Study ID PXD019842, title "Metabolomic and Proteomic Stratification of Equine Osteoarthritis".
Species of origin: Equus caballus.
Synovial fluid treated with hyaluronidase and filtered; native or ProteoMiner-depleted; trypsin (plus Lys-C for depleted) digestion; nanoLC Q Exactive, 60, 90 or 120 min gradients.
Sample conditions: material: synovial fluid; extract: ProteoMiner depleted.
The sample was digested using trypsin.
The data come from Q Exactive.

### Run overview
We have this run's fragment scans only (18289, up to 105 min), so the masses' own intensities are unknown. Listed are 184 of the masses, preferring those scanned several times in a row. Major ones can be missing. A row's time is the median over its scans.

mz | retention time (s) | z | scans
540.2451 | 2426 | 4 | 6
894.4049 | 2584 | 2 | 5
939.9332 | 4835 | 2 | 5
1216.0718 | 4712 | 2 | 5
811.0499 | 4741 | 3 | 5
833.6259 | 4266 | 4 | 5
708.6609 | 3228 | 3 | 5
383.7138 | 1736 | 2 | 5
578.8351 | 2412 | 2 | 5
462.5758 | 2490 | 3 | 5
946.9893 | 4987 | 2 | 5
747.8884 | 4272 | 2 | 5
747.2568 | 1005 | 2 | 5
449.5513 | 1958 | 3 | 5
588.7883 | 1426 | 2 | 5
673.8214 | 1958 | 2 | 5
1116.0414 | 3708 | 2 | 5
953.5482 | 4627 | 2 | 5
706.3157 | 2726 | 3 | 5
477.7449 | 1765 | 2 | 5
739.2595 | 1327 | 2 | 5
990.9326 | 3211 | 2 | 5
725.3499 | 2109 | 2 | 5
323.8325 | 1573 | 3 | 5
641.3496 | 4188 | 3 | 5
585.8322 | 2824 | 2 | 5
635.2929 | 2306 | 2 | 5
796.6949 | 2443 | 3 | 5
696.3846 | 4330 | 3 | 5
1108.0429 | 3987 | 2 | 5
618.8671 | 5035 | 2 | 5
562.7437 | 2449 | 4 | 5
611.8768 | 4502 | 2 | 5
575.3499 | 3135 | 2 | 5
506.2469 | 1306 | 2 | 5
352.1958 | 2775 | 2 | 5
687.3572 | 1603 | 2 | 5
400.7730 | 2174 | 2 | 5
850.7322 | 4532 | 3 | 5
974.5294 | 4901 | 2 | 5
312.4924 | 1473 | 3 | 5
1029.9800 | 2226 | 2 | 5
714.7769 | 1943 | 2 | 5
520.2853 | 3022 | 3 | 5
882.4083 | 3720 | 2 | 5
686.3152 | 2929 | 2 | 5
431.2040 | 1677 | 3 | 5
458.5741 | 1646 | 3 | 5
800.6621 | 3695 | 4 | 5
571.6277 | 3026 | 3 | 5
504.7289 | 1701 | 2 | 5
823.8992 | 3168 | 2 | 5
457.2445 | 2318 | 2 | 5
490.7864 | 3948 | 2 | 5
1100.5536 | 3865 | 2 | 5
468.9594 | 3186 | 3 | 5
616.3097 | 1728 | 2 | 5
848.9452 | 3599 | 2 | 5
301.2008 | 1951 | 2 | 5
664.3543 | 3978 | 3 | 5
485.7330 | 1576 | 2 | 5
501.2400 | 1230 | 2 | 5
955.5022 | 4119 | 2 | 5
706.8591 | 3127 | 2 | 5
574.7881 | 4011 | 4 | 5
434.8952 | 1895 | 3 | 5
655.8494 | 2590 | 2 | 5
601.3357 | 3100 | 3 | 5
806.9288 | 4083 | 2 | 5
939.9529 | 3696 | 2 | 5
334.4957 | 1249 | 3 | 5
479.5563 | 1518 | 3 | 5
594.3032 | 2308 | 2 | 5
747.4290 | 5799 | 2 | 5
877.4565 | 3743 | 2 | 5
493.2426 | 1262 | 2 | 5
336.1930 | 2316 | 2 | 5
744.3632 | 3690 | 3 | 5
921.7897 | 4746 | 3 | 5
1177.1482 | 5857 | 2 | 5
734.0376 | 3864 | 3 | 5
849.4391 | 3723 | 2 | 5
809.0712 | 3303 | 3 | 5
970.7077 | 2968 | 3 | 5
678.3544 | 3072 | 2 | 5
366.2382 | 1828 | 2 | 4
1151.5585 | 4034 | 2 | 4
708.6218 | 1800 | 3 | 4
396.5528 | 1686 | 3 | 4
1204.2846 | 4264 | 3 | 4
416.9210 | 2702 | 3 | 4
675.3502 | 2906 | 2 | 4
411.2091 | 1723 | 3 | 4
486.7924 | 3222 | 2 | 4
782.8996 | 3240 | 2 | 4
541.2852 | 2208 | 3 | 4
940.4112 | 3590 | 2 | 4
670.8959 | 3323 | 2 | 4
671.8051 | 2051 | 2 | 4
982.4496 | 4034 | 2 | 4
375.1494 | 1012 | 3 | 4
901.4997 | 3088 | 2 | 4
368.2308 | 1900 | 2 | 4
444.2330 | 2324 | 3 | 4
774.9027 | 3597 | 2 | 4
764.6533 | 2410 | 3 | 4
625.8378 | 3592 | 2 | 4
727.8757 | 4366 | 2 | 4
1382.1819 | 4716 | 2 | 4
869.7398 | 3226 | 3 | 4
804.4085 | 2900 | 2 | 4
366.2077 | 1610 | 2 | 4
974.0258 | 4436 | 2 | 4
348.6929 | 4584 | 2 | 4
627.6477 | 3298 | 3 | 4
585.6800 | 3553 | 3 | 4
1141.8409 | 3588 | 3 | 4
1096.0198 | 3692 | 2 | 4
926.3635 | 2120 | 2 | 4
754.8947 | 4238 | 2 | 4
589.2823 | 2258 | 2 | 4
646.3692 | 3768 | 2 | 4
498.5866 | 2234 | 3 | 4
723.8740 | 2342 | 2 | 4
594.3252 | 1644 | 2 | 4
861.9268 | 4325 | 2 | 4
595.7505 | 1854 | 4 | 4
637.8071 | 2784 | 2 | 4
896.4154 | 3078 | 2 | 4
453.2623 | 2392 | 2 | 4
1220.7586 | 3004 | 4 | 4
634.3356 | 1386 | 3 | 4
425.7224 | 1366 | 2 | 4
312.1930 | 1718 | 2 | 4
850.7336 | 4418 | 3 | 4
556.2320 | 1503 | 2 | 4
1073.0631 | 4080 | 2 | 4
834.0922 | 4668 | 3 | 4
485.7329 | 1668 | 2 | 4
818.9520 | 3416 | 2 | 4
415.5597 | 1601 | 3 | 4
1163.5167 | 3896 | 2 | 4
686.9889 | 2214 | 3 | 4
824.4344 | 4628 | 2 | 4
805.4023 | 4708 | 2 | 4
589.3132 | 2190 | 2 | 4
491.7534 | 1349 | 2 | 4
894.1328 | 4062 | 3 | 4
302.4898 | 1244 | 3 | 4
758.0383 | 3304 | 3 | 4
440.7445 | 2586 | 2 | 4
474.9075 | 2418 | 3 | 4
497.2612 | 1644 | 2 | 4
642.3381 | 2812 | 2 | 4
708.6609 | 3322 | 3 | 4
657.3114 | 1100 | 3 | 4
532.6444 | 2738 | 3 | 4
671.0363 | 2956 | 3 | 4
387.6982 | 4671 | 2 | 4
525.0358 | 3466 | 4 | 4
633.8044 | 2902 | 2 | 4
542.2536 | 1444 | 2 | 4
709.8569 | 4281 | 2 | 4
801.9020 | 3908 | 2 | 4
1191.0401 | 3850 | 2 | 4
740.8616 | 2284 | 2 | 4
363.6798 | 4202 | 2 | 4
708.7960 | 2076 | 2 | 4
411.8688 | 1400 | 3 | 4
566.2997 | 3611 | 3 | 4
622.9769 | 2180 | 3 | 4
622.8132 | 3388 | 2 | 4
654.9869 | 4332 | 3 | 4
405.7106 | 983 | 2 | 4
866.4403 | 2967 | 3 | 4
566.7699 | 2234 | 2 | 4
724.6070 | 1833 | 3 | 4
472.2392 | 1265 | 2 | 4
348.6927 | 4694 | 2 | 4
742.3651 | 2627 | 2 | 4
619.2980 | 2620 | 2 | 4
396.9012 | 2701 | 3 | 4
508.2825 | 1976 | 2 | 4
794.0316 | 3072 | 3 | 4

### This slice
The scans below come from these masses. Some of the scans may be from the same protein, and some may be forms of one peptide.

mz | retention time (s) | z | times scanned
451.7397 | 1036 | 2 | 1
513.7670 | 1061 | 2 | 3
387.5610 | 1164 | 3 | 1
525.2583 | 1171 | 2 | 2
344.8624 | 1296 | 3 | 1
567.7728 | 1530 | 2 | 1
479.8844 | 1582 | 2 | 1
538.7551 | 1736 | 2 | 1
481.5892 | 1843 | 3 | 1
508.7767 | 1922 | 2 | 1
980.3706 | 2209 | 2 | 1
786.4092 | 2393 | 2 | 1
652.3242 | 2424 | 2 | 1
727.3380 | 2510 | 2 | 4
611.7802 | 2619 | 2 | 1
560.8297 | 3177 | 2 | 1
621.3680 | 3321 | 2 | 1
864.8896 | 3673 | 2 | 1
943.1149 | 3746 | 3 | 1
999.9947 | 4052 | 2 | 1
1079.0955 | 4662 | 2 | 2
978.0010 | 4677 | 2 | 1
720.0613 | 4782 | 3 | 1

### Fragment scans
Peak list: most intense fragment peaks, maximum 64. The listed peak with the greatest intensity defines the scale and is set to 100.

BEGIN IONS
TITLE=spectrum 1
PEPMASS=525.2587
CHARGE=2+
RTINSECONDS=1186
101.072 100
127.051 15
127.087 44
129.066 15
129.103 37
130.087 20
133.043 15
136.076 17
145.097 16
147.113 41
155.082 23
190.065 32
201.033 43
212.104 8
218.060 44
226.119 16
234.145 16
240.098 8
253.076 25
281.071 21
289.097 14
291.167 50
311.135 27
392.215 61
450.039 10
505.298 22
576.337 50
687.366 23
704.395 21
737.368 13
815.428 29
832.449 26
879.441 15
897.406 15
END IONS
Peptide: GC(cam)QQALTGSK
Probability correct: 99%
Source protein: Sushi domain-containing protein (LOC106783161, F6YWC0)
Fragment matches:
immonium Q	101.07
y(1)-H2O+	129.10
y(1)-NH3+	130.09
immonium C(cam)	133.04
y(1)+	147.11
a(2)+	190.07
b(2)+	218.06
y(2)+	234.15
internal-C(cam)Q	289.10
y(3)+	291.17
y(4)+	392.22
y(5)+	505.30
y(6)+	576.34
y(7)-NH3+	687.37
y(7)+	704.40
y(8)-NH3+	815.43
y(8)+	832.45

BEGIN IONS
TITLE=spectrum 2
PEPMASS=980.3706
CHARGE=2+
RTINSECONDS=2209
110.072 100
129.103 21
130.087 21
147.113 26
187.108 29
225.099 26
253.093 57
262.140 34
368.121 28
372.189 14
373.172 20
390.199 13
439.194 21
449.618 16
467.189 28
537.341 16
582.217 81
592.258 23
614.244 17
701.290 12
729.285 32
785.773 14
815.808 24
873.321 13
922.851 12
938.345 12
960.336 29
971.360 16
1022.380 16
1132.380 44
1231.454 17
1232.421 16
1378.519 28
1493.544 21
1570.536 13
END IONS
Peptide: DVDHDFVGDAC(cam)DSDQDK with a sodium ion in place of a proton (+21.982 Da); the site is not settled
Probability correct: 90%
Source protein: Cartilage oligomeric matrix protein (COMP, F6U3D3)
Fragment matches:
immonium H	110.07
y(1)-H2O+	129.10
y(1)-NH3+	130.09
y(1)+	147.11
a(2)+	187.11
internal-DH-CO	225.10
internal-DH	253.09
y(2)+	262.14
internal-DHD	368.12
y(3)-H2O+	372.19
y(3)-NH3+	373.17
y(3)+	390.20
a(4)+	439.19
b(4)+	467.19
b(5)+	582.22
y(5)+	592.26
a(6)+	701.29
b(6)+	729.29
b(14)++	785.77
y(14)++	815.81
y(15)++	873.32
y(16)++	922.85
y(8)+	960.34
precursor-H2O++	971.36
y(10)+	1132.38
y(12)+	1378.52
y(13)+	1493.54
b(14)+	1570.54

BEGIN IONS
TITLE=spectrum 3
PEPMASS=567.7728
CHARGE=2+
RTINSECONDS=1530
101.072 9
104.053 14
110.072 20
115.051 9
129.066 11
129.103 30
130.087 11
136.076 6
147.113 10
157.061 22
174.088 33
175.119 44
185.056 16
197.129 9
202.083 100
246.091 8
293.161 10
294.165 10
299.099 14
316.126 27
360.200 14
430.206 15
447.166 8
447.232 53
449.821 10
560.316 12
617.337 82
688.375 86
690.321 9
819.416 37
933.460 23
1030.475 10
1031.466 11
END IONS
Peptide: NSNMAGISGQR
Probability correct: 99%
Source protein: Serpin family D member 1 (SERPIND1, F7BM31)
Fragment matches:
immonium Q	101.07
immonium M	104.05
internal-AG	129.07
a(2)+	174.09
y(1)+	175.12
b(2)-NH3+	185.06
b(2)+	202.08
internal-NM	246.09
b(3)-NH3+	299.10
b(3)+	316.13
y(3)+	360.20
y(4)-NH3+	430.21
b(4)+	447.17
y(4)+	447.23
y(5)+	560.32
y(6)+	617.34
y(7)+	688.38
y(8)+	819.42
y(9)+	933.46

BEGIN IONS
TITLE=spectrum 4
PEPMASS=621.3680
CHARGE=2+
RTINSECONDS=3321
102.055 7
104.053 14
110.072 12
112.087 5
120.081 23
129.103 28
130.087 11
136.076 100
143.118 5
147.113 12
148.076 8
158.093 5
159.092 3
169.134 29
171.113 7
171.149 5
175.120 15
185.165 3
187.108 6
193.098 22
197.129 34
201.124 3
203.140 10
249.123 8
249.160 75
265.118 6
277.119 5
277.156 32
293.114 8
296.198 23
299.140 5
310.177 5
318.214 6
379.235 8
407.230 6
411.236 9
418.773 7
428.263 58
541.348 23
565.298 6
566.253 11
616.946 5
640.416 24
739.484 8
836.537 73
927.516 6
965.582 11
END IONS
Peptide: LYEPVVIPVGR
Probability correct: 99%
Source protein: Neutrophil cytosol factor 2 (NCF2, F6T8Y6)
Fragment matches:
immonium E	102.06
immonium R-NH3	112.09
immonium Y	136.08
y(1)-NH3+	158.09
internal-PV-CO	169.13
y(1)+	175.12
internal-PV	197.13
a(2)+	249.16
internal-YE-CO	265.12
b(2)+	277.16
internal-YE	293.11
internal-PVV	296.20
y(4)-NH3+	411.24
y(8)++	418.77
y(4)+	428.26
y(5)+	541.35
y(6)+	640.42
y(7)+	739.48
y(8)+	836.54
y(9)+	965.58

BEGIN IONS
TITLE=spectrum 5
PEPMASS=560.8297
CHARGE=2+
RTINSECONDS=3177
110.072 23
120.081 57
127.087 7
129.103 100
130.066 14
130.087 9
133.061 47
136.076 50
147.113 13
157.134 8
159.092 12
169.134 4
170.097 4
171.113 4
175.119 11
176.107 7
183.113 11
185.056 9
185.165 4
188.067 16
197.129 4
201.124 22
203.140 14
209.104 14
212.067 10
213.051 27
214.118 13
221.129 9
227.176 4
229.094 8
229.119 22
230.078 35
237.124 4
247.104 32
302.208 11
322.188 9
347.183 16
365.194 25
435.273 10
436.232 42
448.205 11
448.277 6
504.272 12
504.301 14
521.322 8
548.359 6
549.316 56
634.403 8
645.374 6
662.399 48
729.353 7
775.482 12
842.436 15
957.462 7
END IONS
Peptide: NLHALILVNN
Probability correct: 99%
Source protein: Decorin (DCN, O46542)
Fragment matches:
immonium H	110.07
y(1)+	133.06
y(2)-H2O+	229.09
y(2)-NH3+	230.08
y(2)+	247.10
internal-LHA	322.19
b(3)-H2O+	347.18
b(3)+	365.19
internal-LHAL	435.27
b(4)+	436.23
a(5)+	521.32
b(5)+	549.32
a(6)+	634.40
b(6)-NH3+	645.37
b(6)+	662.40
b(7)+	775.48

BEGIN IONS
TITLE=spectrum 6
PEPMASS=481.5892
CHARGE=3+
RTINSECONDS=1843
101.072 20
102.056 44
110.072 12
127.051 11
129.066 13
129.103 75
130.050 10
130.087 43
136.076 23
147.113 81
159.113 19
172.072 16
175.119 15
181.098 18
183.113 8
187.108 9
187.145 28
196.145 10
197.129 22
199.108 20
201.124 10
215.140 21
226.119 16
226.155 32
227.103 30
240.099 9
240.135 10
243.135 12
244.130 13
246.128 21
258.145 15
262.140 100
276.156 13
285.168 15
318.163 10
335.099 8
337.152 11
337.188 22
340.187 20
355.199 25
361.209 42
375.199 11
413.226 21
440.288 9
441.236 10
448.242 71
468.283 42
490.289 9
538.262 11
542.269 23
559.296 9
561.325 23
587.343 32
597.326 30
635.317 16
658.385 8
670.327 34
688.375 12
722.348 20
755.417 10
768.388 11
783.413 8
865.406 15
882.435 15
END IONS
Peptide: KPEIENGNLSVDK
Probability correct: 99%
Source protein: Sushi domain-containing protein (LOC106783161, F6YWC0)
Fragment matches:
immonium E	102.06
y(1)-H2O+	129.10
y(1)-NH3+	130.09
y(1)+	147.11
internal-SV-CO	159.11
internal-NG	172.07
internal-LS-H2O	183.11
internal-SV	187.11
internal-PE-CO	199.11
internal-LS	201.12
internal-EI-CO	215.14
b(2)+	226.16
internal-PE	227.10
internal-EI	243.14
y(2)-H2O+	244.13
y(2)+	262.14
b(3)-H2O+	337.19
internal-PEI	340.19
b(3)+	355.20
y(3)+	361.21
a(4)+	440.29
y(4)+	448.24
b(4)+	468.28
y(5)+	561.33
b(5)+	597.33
b(7)+	768.39
b(8)-NH3+	865.41
b(8)+	882.44

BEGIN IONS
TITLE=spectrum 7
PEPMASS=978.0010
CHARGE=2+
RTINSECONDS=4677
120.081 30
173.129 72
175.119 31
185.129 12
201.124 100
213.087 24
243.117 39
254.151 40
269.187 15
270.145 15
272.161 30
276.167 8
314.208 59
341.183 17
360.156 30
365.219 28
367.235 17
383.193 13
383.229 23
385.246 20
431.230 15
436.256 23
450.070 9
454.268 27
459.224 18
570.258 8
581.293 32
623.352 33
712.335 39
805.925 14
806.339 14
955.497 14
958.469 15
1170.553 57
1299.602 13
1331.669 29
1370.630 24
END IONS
Peptide: SLLASLAEPDFVMTDFAK
Probability correct: 99%
Source protein: Ubiquitin-like modifier-activating enzyme 1 (UBA1, A0A9L0SGW6)
Fragment matches:
immonium F	120.08
a(2)+	173.13
internal-LA	185.13
b(2)+	201.12
internal-PD	213.09
internal-LAS-H2O	254.15
internal-LAS	272.16
b(3)+	314.21
internal-PDF	360.16
y(3)+	365.22
b(4)-H2O+	367.24
b(4)+	385.25
b(5)-H2O+	454.27
internal-PDFV	459.22
y(5)+	581.29
y(6)+	712.34
y(8)+	958.47
y(10)+	1170.55
y(11)+	1299.60
y(12)+	1370.63

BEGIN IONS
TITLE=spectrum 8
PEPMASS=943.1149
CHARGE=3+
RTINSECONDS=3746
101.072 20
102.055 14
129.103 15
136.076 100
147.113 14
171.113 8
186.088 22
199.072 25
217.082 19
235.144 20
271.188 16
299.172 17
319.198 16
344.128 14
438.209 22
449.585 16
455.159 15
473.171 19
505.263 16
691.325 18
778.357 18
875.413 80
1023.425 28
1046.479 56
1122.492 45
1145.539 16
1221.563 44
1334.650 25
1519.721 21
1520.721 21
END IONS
Peptide: C(pyrocam)ISEVQADHVVLGQYVGNPSGEGEATK
Probability correct: 70%
Source protein: Glucose-6-phosphate 1-dehydrogenase (G6PD, F7DMG5), if the peptide is right
Fragment matches:
immonium Q	101.07
immonium E	102.06
y(1)-H2O+	129.10
immonium Y	136.08
y(1)+	147.11
internal-LG	171.11
internal-GQ	186.09
internal-SE-H2O	199.07
internal-SE	217.08
internal-VQA	299.17
y(3)+	319.20
b(3)+	344.13
y(9)++	438.21
b(4)-H2O+	455.16
b(4)+	473.17
y(5)+	505.26
y(7)+	691.33
y(8)+	778.36
y(9)+	875.41
b(9)+	1023.43
y(11)+	1046.48
b(10)+	1122.49
y(12)+	1145.54
b(11)+	1221.56
b(12)+	1334.65
b(14)+	1519.72
b(14)+ isotope	1520.72

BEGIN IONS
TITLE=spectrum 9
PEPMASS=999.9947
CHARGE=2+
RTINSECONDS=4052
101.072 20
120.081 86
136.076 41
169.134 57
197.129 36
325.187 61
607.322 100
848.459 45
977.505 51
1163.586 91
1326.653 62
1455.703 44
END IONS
Peptide: FSNPVQYWEIQPSTFR
Probability correct: 90%
Source protein: Decorin (DCN, O46542)
Fragment matches:
immonium Q	101.07
immonium F	120.08
immonium Y	136.08
internal-PV-CO	169.13
internal-PV	197.13
internal-PVQ	325.19
y(5)+	607.32
y(7)+	848.46
y(8)+	977.51
y(9)+	1163.59
y(10)+	1326.65

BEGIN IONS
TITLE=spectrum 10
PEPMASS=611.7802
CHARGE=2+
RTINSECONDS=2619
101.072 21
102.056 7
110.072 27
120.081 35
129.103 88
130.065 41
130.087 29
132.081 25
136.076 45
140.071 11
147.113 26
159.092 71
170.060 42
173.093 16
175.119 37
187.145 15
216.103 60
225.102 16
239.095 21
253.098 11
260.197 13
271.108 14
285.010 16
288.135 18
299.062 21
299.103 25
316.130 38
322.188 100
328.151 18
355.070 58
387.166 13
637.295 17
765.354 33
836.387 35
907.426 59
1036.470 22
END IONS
Peptide: WEAAGAAEDFR
Probability correct: 99%
Source protein: a variant or close relative of Ig-like domain-containing protein (A0A3Q2HJE2)
Fragment matches:
immonium E	102.06
immonium F	120.08
immonium W	159.09
y(1)+	175.12
a(2)+	288.14
b(2)+	316.13
y(2)+	322.19
b(3)+	387.17
y(5)+	637.30
y(7)+	765.35
y(8)+	836.39
y(9)+	907.43
y(10)+	1036.47

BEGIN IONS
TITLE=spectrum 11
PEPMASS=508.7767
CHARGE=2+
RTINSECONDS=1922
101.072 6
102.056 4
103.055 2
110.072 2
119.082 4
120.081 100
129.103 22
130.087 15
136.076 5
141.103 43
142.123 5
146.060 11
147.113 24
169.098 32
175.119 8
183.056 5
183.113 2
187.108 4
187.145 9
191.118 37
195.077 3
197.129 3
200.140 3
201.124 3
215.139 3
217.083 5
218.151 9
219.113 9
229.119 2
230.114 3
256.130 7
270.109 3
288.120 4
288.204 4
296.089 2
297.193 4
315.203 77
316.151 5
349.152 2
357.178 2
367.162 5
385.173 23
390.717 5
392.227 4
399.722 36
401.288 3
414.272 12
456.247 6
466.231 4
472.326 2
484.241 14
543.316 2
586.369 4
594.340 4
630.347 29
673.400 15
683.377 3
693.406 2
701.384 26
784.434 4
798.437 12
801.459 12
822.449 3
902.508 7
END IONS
Peptide: FAPASEVPAK
Probability correct: 99%
Source protein: Uncharacterized protein (A0A9L0TEW1)
Fragment matches:
immonium E	102.06
immonium F	120.08
y(1)-H2O+	129.10
y(1)-NH3+	130.09
internal-AP-CO	141.10
y(1)+	147.11
internal-AP	169.10
a(2)+	191.12
internal-VP	197.13
y(2)-H2O+	200.14
y(2)-NH3+	201.12
internal-SE	217.08
y(2)+	218.15
b(2)+	219.11
internal-EV	229.12
internal-PAS	256.13
internal-ASE-H2O	270.11
internal-ASE	288.12
y(3)-H2O+	297.19
y(3)+	315.20
internal-SEV	316.15
internal-PASE	385.17
y(8)-H2O++	390.72
y(8)++	399.72
y(4)+	414.27
internal-PASEV	484.24
y(5)+	543.32
y(6)+	630.35
y(7)-H2O+	683.38
y(7)+	701.38
y(8)+	798.44

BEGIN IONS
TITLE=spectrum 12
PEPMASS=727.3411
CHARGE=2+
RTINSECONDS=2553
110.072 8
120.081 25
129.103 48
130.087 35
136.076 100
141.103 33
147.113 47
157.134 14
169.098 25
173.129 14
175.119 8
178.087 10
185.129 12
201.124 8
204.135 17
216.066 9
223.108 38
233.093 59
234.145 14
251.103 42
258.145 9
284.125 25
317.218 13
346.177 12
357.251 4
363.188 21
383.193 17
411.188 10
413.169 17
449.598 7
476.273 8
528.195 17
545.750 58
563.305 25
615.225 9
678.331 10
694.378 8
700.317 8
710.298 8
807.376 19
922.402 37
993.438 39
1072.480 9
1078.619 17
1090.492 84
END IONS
Peptide: YSLPADEDSLSEK
Probability correct: 99%
Source protein: Microtubule-associated protein (MAP4, A0A3Q2LJQ0)
Fragment matches:
y(1)-H2O+	129.10
y(1)-NH3+	130.09
immonium Y	136.08
internal-PA-CO	141.10
y(1)+	147.11
internal-PA	169.10
internal-SL-CO	173.13
internal-SL	201.12
a(2)+	223.11
b(2)-H2O+	233.09
b(2)+	251.10
y(2)-H2O+	258.15
internal-PAD	284.13
b(3)-H2O+	346.18
y(3)+	363.19
internal-PADE	413.17
y(4)+	476.27
internal-PADED	528.20
y(10)++	545.75
y(5)+	563.31
internal-PADEDS	615.23
y(6)+	678.33
y(7)+	807.38
y(8)+	922.40
y(9)+	993.44
y(10)-H2O+	1072.48
y(10)+	1090.49

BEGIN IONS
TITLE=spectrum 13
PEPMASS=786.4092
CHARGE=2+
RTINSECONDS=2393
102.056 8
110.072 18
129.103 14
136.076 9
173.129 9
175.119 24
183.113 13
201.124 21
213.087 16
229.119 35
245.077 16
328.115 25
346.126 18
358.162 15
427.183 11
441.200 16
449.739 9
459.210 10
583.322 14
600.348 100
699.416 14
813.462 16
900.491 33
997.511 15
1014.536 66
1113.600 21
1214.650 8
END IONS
Peptide: IDETVNSNVPTNIR
Probability correct: 99%
Source protein: Fibrinogen beta chain (FGB, F6PH38)
Fragment matches:
immonium E	102.06
y(1)+	175.12
a(2)+	201.12
b(2)+	229.12
internal-DE	245.08
internal-DET-H2O	328.12
internal-DET	346.13
b(3)+	358.16
b(4)-H2O+	441.20
b(4)+	459.21
y(5)-NH3+	583.32
y(5)+	600.35
y(6)+	699.42
y(7)+	813.46
y(8)+	900.49
y(9)-NH3+	997.51
y(9)+	1014.54
y(10)+	1113.60
y(11)+	1214.65

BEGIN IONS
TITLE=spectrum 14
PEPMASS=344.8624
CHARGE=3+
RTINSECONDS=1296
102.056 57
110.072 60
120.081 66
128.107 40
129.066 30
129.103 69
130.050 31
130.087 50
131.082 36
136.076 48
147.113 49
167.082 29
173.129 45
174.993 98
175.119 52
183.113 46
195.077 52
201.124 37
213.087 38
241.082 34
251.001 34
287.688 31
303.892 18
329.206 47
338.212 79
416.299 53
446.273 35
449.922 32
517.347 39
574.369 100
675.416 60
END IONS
Peptide: EEVTGTLRK
Probability correct: 99%
Source protein: Talin 1 (TLN1, A0A9L0T6A2)
Fragment matches:
a(1)+	102.06
y(1)-H2O+	129.10
y(1)-NH3+	130.09
y(1)+	147.11
internal-VT-CO	173.13
internal-VT-H2O	183.11
internal-VT	201.12
b(2)-H2O+	241.08
y(5)++	287.69
y(6)-H2O++	329.21
y(6)++	338.21
y(3)+	416.30
y(4)+	517.35
y(5)+	574.37
y(6)+	675.42

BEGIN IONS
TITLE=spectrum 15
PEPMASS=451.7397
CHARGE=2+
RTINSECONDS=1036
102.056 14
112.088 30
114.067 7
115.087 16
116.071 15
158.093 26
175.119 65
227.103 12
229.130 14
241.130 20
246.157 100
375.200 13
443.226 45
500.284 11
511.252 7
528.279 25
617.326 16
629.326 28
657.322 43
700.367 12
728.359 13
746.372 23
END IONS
Peptide: RELEEAR
Probability correct: 99%
Source protein: Talin 1 (TLN1, A0A9L0T6A2)
Fragment matches:
immonium E	102.06
immonium R-NH3	112.09
y(1)-NH3+	158.09
y(1)+	175.12
y(2)-NH3+	229.13
y(2)+	246.16
y(3)+	375.20
precursor-NH3++	443.23
a(4)+	500.28
b(4)-NH3+	511.25
b(4)+	528.28
y(5)+	617.33
a(5)+	629.33
b(5)+	657.32
a(6)+	700.37
b(6)+	728.36
y(6)+	746.37

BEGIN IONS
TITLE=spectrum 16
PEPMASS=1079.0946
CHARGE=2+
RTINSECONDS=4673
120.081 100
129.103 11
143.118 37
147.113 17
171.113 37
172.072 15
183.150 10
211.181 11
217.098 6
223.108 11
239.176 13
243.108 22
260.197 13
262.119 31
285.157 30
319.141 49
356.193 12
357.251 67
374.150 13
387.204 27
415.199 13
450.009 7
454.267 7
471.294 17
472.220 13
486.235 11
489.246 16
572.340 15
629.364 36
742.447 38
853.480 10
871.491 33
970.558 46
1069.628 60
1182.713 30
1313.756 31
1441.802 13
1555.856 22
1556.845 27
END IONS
Peptide: AVFNGLNQMIVVELGTNPLK
Probability correct: 99%
Source protein: Decorin (DCN, O46542)
Fragment matches:
immonium F	120.08
y(1)-H2O+	129.10
a(2)+	143.12
y(1)+	147.11
b(2)+	171.11
internal-NG	172.07
internal-NQ	243.11
y(2)+	260.20
internal-FN	262.12
internal-NGL	285.16
internal-FNG	319.14
internal-LNQ	356.19
y(3)+	357.25
internal-NQM	374.15
b(4)-NH3+	415.20
y(4)-NH3+	454.27
y(4)+	471.29
b(5)-NH3+	472.22
b(5)+	489.25
y(5)+	572.34
y(6)+	629.36
y(7)+	742.45
y(8)-H2O+	853.48
y(8)+	871.49
y(9)+	970.56
y(10)+	1069.63
y(11)+	1182.71
y(12)+	1313.76
y(13)+	1441.80
y(14)+	1555.86

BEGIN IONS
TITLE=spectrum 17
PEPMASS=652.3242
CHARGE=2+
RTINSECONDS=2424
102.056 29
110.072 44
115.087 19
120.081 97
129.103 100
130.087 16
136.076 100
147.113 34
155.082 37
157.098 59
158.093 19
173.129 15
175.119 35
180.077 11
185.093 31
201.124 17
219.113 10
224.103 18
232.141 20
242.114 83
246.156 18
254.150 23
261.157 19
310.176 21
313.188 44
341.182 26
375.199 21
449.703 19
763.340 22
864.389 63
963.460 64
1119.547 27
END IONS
Peptide: SPGVVTC(cam)LDEAR
Probability correct: 99%
Source protein: Ubiquitin-like modifier-activating enzyme 1 (UBA1, A0A9L0SGW6)
Fragment matches:
immonium E	102.06
internal-PG	155.08
a(2)+	157.10
y(1)-NH3+	158.09
internal-VT-CO	173.13
y(1)+	175.12
b(2)+	185.09
internal-VT	201.12
b(3)-H2O+	224.10
b(3)+	242.11
y(2)+	246.16
internal-PGV	254.15
a(4)+	313.19
b(4)+	341.18
y(3)+	375.20
y(6)+	763.34
y(7)+	864.39
y(8)+	963.46
y(10)+	1119.55

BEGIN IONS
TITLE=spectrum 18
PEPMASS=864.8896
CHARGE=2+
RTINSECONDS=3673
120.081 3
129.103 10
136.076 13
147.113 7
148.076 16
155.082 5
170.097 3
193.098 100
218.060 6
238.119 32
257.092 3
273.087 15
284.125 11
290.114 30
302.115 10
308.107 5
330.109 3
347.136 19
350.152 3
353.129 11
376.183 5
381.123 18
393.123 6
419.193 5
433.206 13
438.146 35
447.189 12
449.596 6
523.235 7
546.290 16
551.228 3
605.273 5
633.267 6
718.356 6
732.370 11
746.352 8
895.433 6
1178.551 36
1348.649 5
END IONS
Peptide: (cam)-YC(cam)GLPGEYWLGNDK
Probability correct: 85%
Source protein: Fibrinogen beta chain (FGB, F6PH38)
Fragment matches:
y(1)-H2O+	129.10
immonium Y	136.08
y(1)+	147.11
internal-PG	155.08
a(1)+	193.10
internal-C(cam)G	218.06
internal-PGE	284.13
internal-YW	350.15
a(2)+	353.13
y(3)+	376.18
b(2)+	381.12
y(4)+	433.21
b(3)+	438.15
internal-PGEY	447.19
a(4)+	523.24
y(5)+	546.29
b(4)+	551.23
internal-PGEYW	633.27
y(6)+	732.37
internal-PGEYWL	746.35
y(7)+	895.43
y(10)+	1178.55
y(12)+	1348.65

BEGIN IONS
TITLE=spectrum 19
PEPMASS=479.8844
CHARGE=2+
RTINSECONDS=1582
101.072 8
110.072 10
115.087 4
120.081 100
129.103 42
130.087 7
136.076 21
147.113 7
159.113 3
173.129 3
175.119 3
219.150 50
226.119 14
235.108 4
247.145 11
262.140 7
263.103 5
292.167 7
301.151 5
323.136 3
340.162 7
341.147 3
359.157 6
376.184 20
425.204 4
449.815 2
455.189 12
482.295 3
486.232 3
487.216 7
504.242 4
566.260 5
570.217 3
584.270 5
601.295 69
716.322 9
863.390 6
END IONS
Peptide: none found

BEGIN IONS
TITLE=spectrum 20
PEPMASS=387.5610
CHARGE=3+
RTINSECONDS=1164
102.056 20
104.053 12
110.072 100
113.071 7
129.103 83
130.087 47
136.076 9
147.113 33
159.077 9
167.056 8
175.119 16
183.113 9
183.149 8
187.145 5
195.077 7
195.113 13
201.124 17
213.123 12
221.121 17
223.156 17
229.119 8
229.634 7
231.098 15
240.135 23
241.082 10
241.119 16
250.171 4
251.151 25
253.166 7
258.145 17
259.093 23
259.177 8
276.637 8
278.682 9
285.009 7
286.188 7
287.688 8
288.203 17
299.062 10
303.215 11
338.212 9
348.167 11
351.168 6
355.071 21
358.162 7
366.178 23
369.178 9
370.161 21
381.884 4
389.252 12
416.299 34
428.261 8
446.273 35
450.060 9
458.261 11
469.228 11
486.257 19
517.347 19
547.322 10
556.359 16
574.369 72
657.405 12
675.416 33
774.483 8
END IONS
Relative to scan 14, the neutral mass is about 128.10 Da heavier. Recurring here: scan 14's y(1)+, y(3)+, y(4)+, y(5)+, y(5)++, y(6)+ and y(6)++.
Peptide: KEEVTGTLRK
Probability correct: 99%
Source protein: Talin 1 (TLN1, A0A9L0T6A2)
Fragment matches:
immonium E	102.06
y(1)-H2O+	129.10
y(1)-NH3+	130.09
y(1)+	147.11
internal-TG	159.08
internal-VT-H2O	183.11
internal-VT	201.12
internal-EV	229.12
internal-EE-CO	231.10
b(2)-H2O+	240.14
internal-EE-H2O	241.08
b(2)-NH3+	241.12
y(4)-H2O++	250.17
b(2)+	258.15
internal-EE	259.09
y(4)++	259.18
y(5)-H2O++	278.68
y(2)-NH3+	286.19
y(5)++	287.69
y(2)+	303.22
y(6)++	338.21
internal-EEV	358.16
b(3)-H2O+	369.18
b(3)-NH3+	370.16
precursor-NH3+++	381.88
y(3)+	416.30
internal-GTLR	428.26
a(4)+	458.26
b(4)-NH3+	469.23
b(4)+	486.26
y(4)+	517.35
y(5)-H2O+	556.36
y(5)+	574.37
y(6)-H2O+	657.41
y(6)+	675.42
y(7)+	774.48

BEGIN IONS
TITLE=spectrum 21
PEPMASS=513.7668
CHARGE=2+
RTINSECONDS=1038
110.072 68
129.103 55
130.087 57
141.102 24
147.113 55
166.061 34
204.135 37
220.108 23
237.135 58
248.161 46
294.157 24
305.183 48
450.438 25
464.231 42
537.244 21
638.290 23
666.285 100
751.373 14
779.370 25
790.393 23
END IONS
Peptide: VHE(cam)NEITK
Probability correct: 55%
Alternatives: VHENE(cam)ITK - 20%
Source protein: Decorin (DCN, O46542), if the peptide is right
Fragment matches (top candidate):
immonium H	110.07
y(1)-H2O+	129.10
y(1)-NH3+	130.09
y(1)+	147.11
b(2)+	237.14
y(2)+	248.16
y(5)-NH3++	294.16
y(7)++	464.23
b(4)+	537.24
a(5)+	638.29
b(5)+	666.29
a(6)+	751.37
b(6)+	779.37
y(6)+	790.39

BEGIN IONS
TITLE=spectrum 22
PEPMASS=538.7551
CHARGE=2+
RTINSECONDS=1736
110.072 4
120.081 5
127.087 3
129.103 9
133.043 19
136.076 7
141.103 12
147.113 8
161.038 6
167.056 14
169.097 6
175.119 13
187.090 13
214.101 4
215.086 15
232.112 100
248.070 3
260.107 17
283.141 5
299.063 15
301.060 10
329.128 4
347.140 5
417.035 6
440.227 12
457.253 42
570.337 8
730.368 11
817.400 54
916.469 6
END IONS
Peptide: C(cam)VSC(cam)LPGQR
Probability correct: 99%
Source protein: Talin 1 (TLN1, A0A9L0T6A2)
Fragment matches:
a(1)+	133.04
y(1)+	175.12
a(2)+	232.11
internal-SC(cam)	248.07
b(2)+	260.11
internal-PGQ	283.14
b(3)-H2O+	329.13
b(3)+	347.14
y(4)-NH3+	440.23
y(4)+	457.25
y(5)+	570.34
y(6)+	730.37
y(7)+	817.40
y(8)+	916.47

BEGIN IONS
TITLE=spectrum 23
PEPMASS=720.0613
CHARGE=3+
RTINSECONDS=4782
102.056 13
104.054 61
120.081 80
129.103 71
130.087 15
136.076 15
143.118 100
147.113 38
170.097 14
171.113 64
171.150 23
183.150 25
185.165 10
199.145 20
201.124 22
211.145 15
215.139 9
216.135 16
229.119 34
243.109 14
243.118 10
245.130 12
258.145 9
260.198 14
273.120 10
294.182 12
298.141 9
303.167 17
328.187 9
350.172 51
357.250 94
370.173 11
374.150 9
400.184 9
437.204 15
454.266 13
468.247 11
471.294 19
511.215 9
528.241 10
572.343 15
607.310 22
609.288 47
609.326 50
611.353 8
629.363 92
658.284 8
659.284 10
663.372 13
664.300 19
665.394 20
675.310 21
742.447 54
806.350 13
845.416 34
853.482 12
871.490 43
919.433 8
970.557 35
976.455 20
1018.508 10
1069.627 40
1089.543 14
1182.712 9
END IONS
Compared with scan 16, the neutral mass is about 0.99 Da heavier. The peaks in common include that scan's y(4)+, y(5)+, y(6)+, y(7)+, y(8)+, y(9)+, y(10)+ and y(11)+.
Peptide: AVFN(deam)GLNQMIVVELGTNPLK
Probability correct: 80%
Alternatives: AVFNGLN(deam)QMIVVELGTNPLK - 15%
Source protein: Decorin (DCN, O46542)
Fragment matches (top candidate):
immonium E	102.06
immonium M	104.05
immonium F	120.08
y(1)-H2O+	129.10
y(1)-NH3+	130.09
a(2)+	143.12
y(1)+	147.11
b(2)+	171.11
internal-VV-CO	171.15
internal-PL-CO	183.15
internal-VV	199.15
internal-VE-CO	201.12
internal-PL	211.15
internal-VE	229.12
internal-NQ	243.11
y(2)+	260.20
internal-GTN	273.12
internal-VVE	328.19
y(3)+	357.25
internal-GTNP	370.17
internal-NQM	374.15
internal-N(deam)GLN	400.18
y(4)-NH3+	454.27
y(4)+	471.29
y(5)+	572.34
y(6)-H2O+	611.35
y(6)+	629.36
y(7)+	742.45
b(8)+	845.42
y(8)-H2O+	853.48
y(8)+	871.49
y(9)+	970.56
b(9)+	976.46
y(10)+	1069.63
b(10)+	1089.54
y(11)+	1182.71

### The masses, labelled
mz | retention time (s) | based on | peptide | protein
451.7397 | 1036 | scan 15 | RELEEAR | TLN1
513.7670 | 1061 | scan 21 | VHE(cam)NEITK (uncertain) | DCN, if the peptide is right
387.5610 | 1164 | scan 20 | KEEVTGTLRK | TLN1
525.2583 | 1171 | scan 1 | GC(cam)QQALTGSK | Sushi domain-containing protein (F6YWC0)
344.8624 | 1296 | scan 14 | EEVTGTLRK | TLN1
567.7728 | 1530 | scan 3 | NSNMAGISGQR | SERPIND1
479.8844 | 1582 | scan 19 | unlabelled | -
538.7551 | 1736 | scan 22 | C(cam)VSC(cam)LPGQR | TLN1
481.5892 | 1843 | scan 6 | KPEIENGNLSVDK | Sushi domain-containing protein (F6YWC0)
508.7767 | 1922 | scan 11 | FAPASEVPAK | Uncharacterized protein (A0A9L0TEW1)
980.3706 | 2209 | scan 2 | DVDHDFVGDAC(cam)DSDQDK plus a sodium ion in place of a proton (+21.982 Da), site not determined | COMP
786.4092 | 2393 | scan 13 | IDETVNSNVPTNIR | FGB
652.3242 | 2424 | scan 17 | SPGVVTC(cam)LDEAR | UBA1
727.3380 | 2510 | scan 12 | YSLPADEDSLSEK | MAP4
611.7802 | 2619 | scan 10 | WEAAGAAEDFR | a variant or close relative of Ig-like domain-containing protein (A0A3Q2HJE2)
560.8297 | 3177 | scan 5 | NLHALILVNN | DCN
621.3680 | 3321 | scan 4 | LYEPVVIPVGR | NCF2
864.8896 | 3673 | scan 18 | (cam)-YC(cam)GLPGEYWLGNDK | FGB
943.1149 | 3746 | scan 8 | C(pyrocam)ISEVQADHVVLGQYVGNPSGEGEATK (uncertain) | G6PD, if the peptide is right
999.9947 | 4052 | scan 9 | FSNPVQYWEIQPSTFR | DCN
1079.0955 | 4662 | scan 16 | AVFNGLNQMIVVELGTNPLK | DCN
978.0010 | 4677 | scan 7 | SLLASLAEPDFVMTDFAK | UBA1
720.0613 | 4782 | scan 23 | AVFN(deam)GLNQMIVVELGTNPLK (site uncertain) | DCN

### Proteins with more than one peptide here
- Scans 1 and 6: 2 peptides of Sushi domain-containing protein (LOC106783161, F6YWC0). These scans cover residues 94-106 and 153-162 of its 193 residues.
- Scans 5, 9, 16 and 23: 3 peptides of Decorin (DCN, O46542). These scans cover residues 107-116, 169-188 and 331-346 of its 360 residues. Scan 21 may belong here too.
- Scans 7 and 17: 2 peptides of Ubiquitin-like modifier-activating enzyme 1 (UBA1, A0A9L0SGW6). These scans cover residues 188-199 and 265-282 of its 1018 residues.
- Scans 13 and 18: 2 peptides of Fibrinogen beta chain (FGB, F6PH38). These scans cover residues 187-200 and 319-332 of its 495 residues.
- Scans 14, 15, 20 and 22: 4 peptides of Talin 1 (TLN1, A0A9L0T6A2). These scans cover residues 138-147, 1199-1207 and 2616-2622 of its 2644 residues.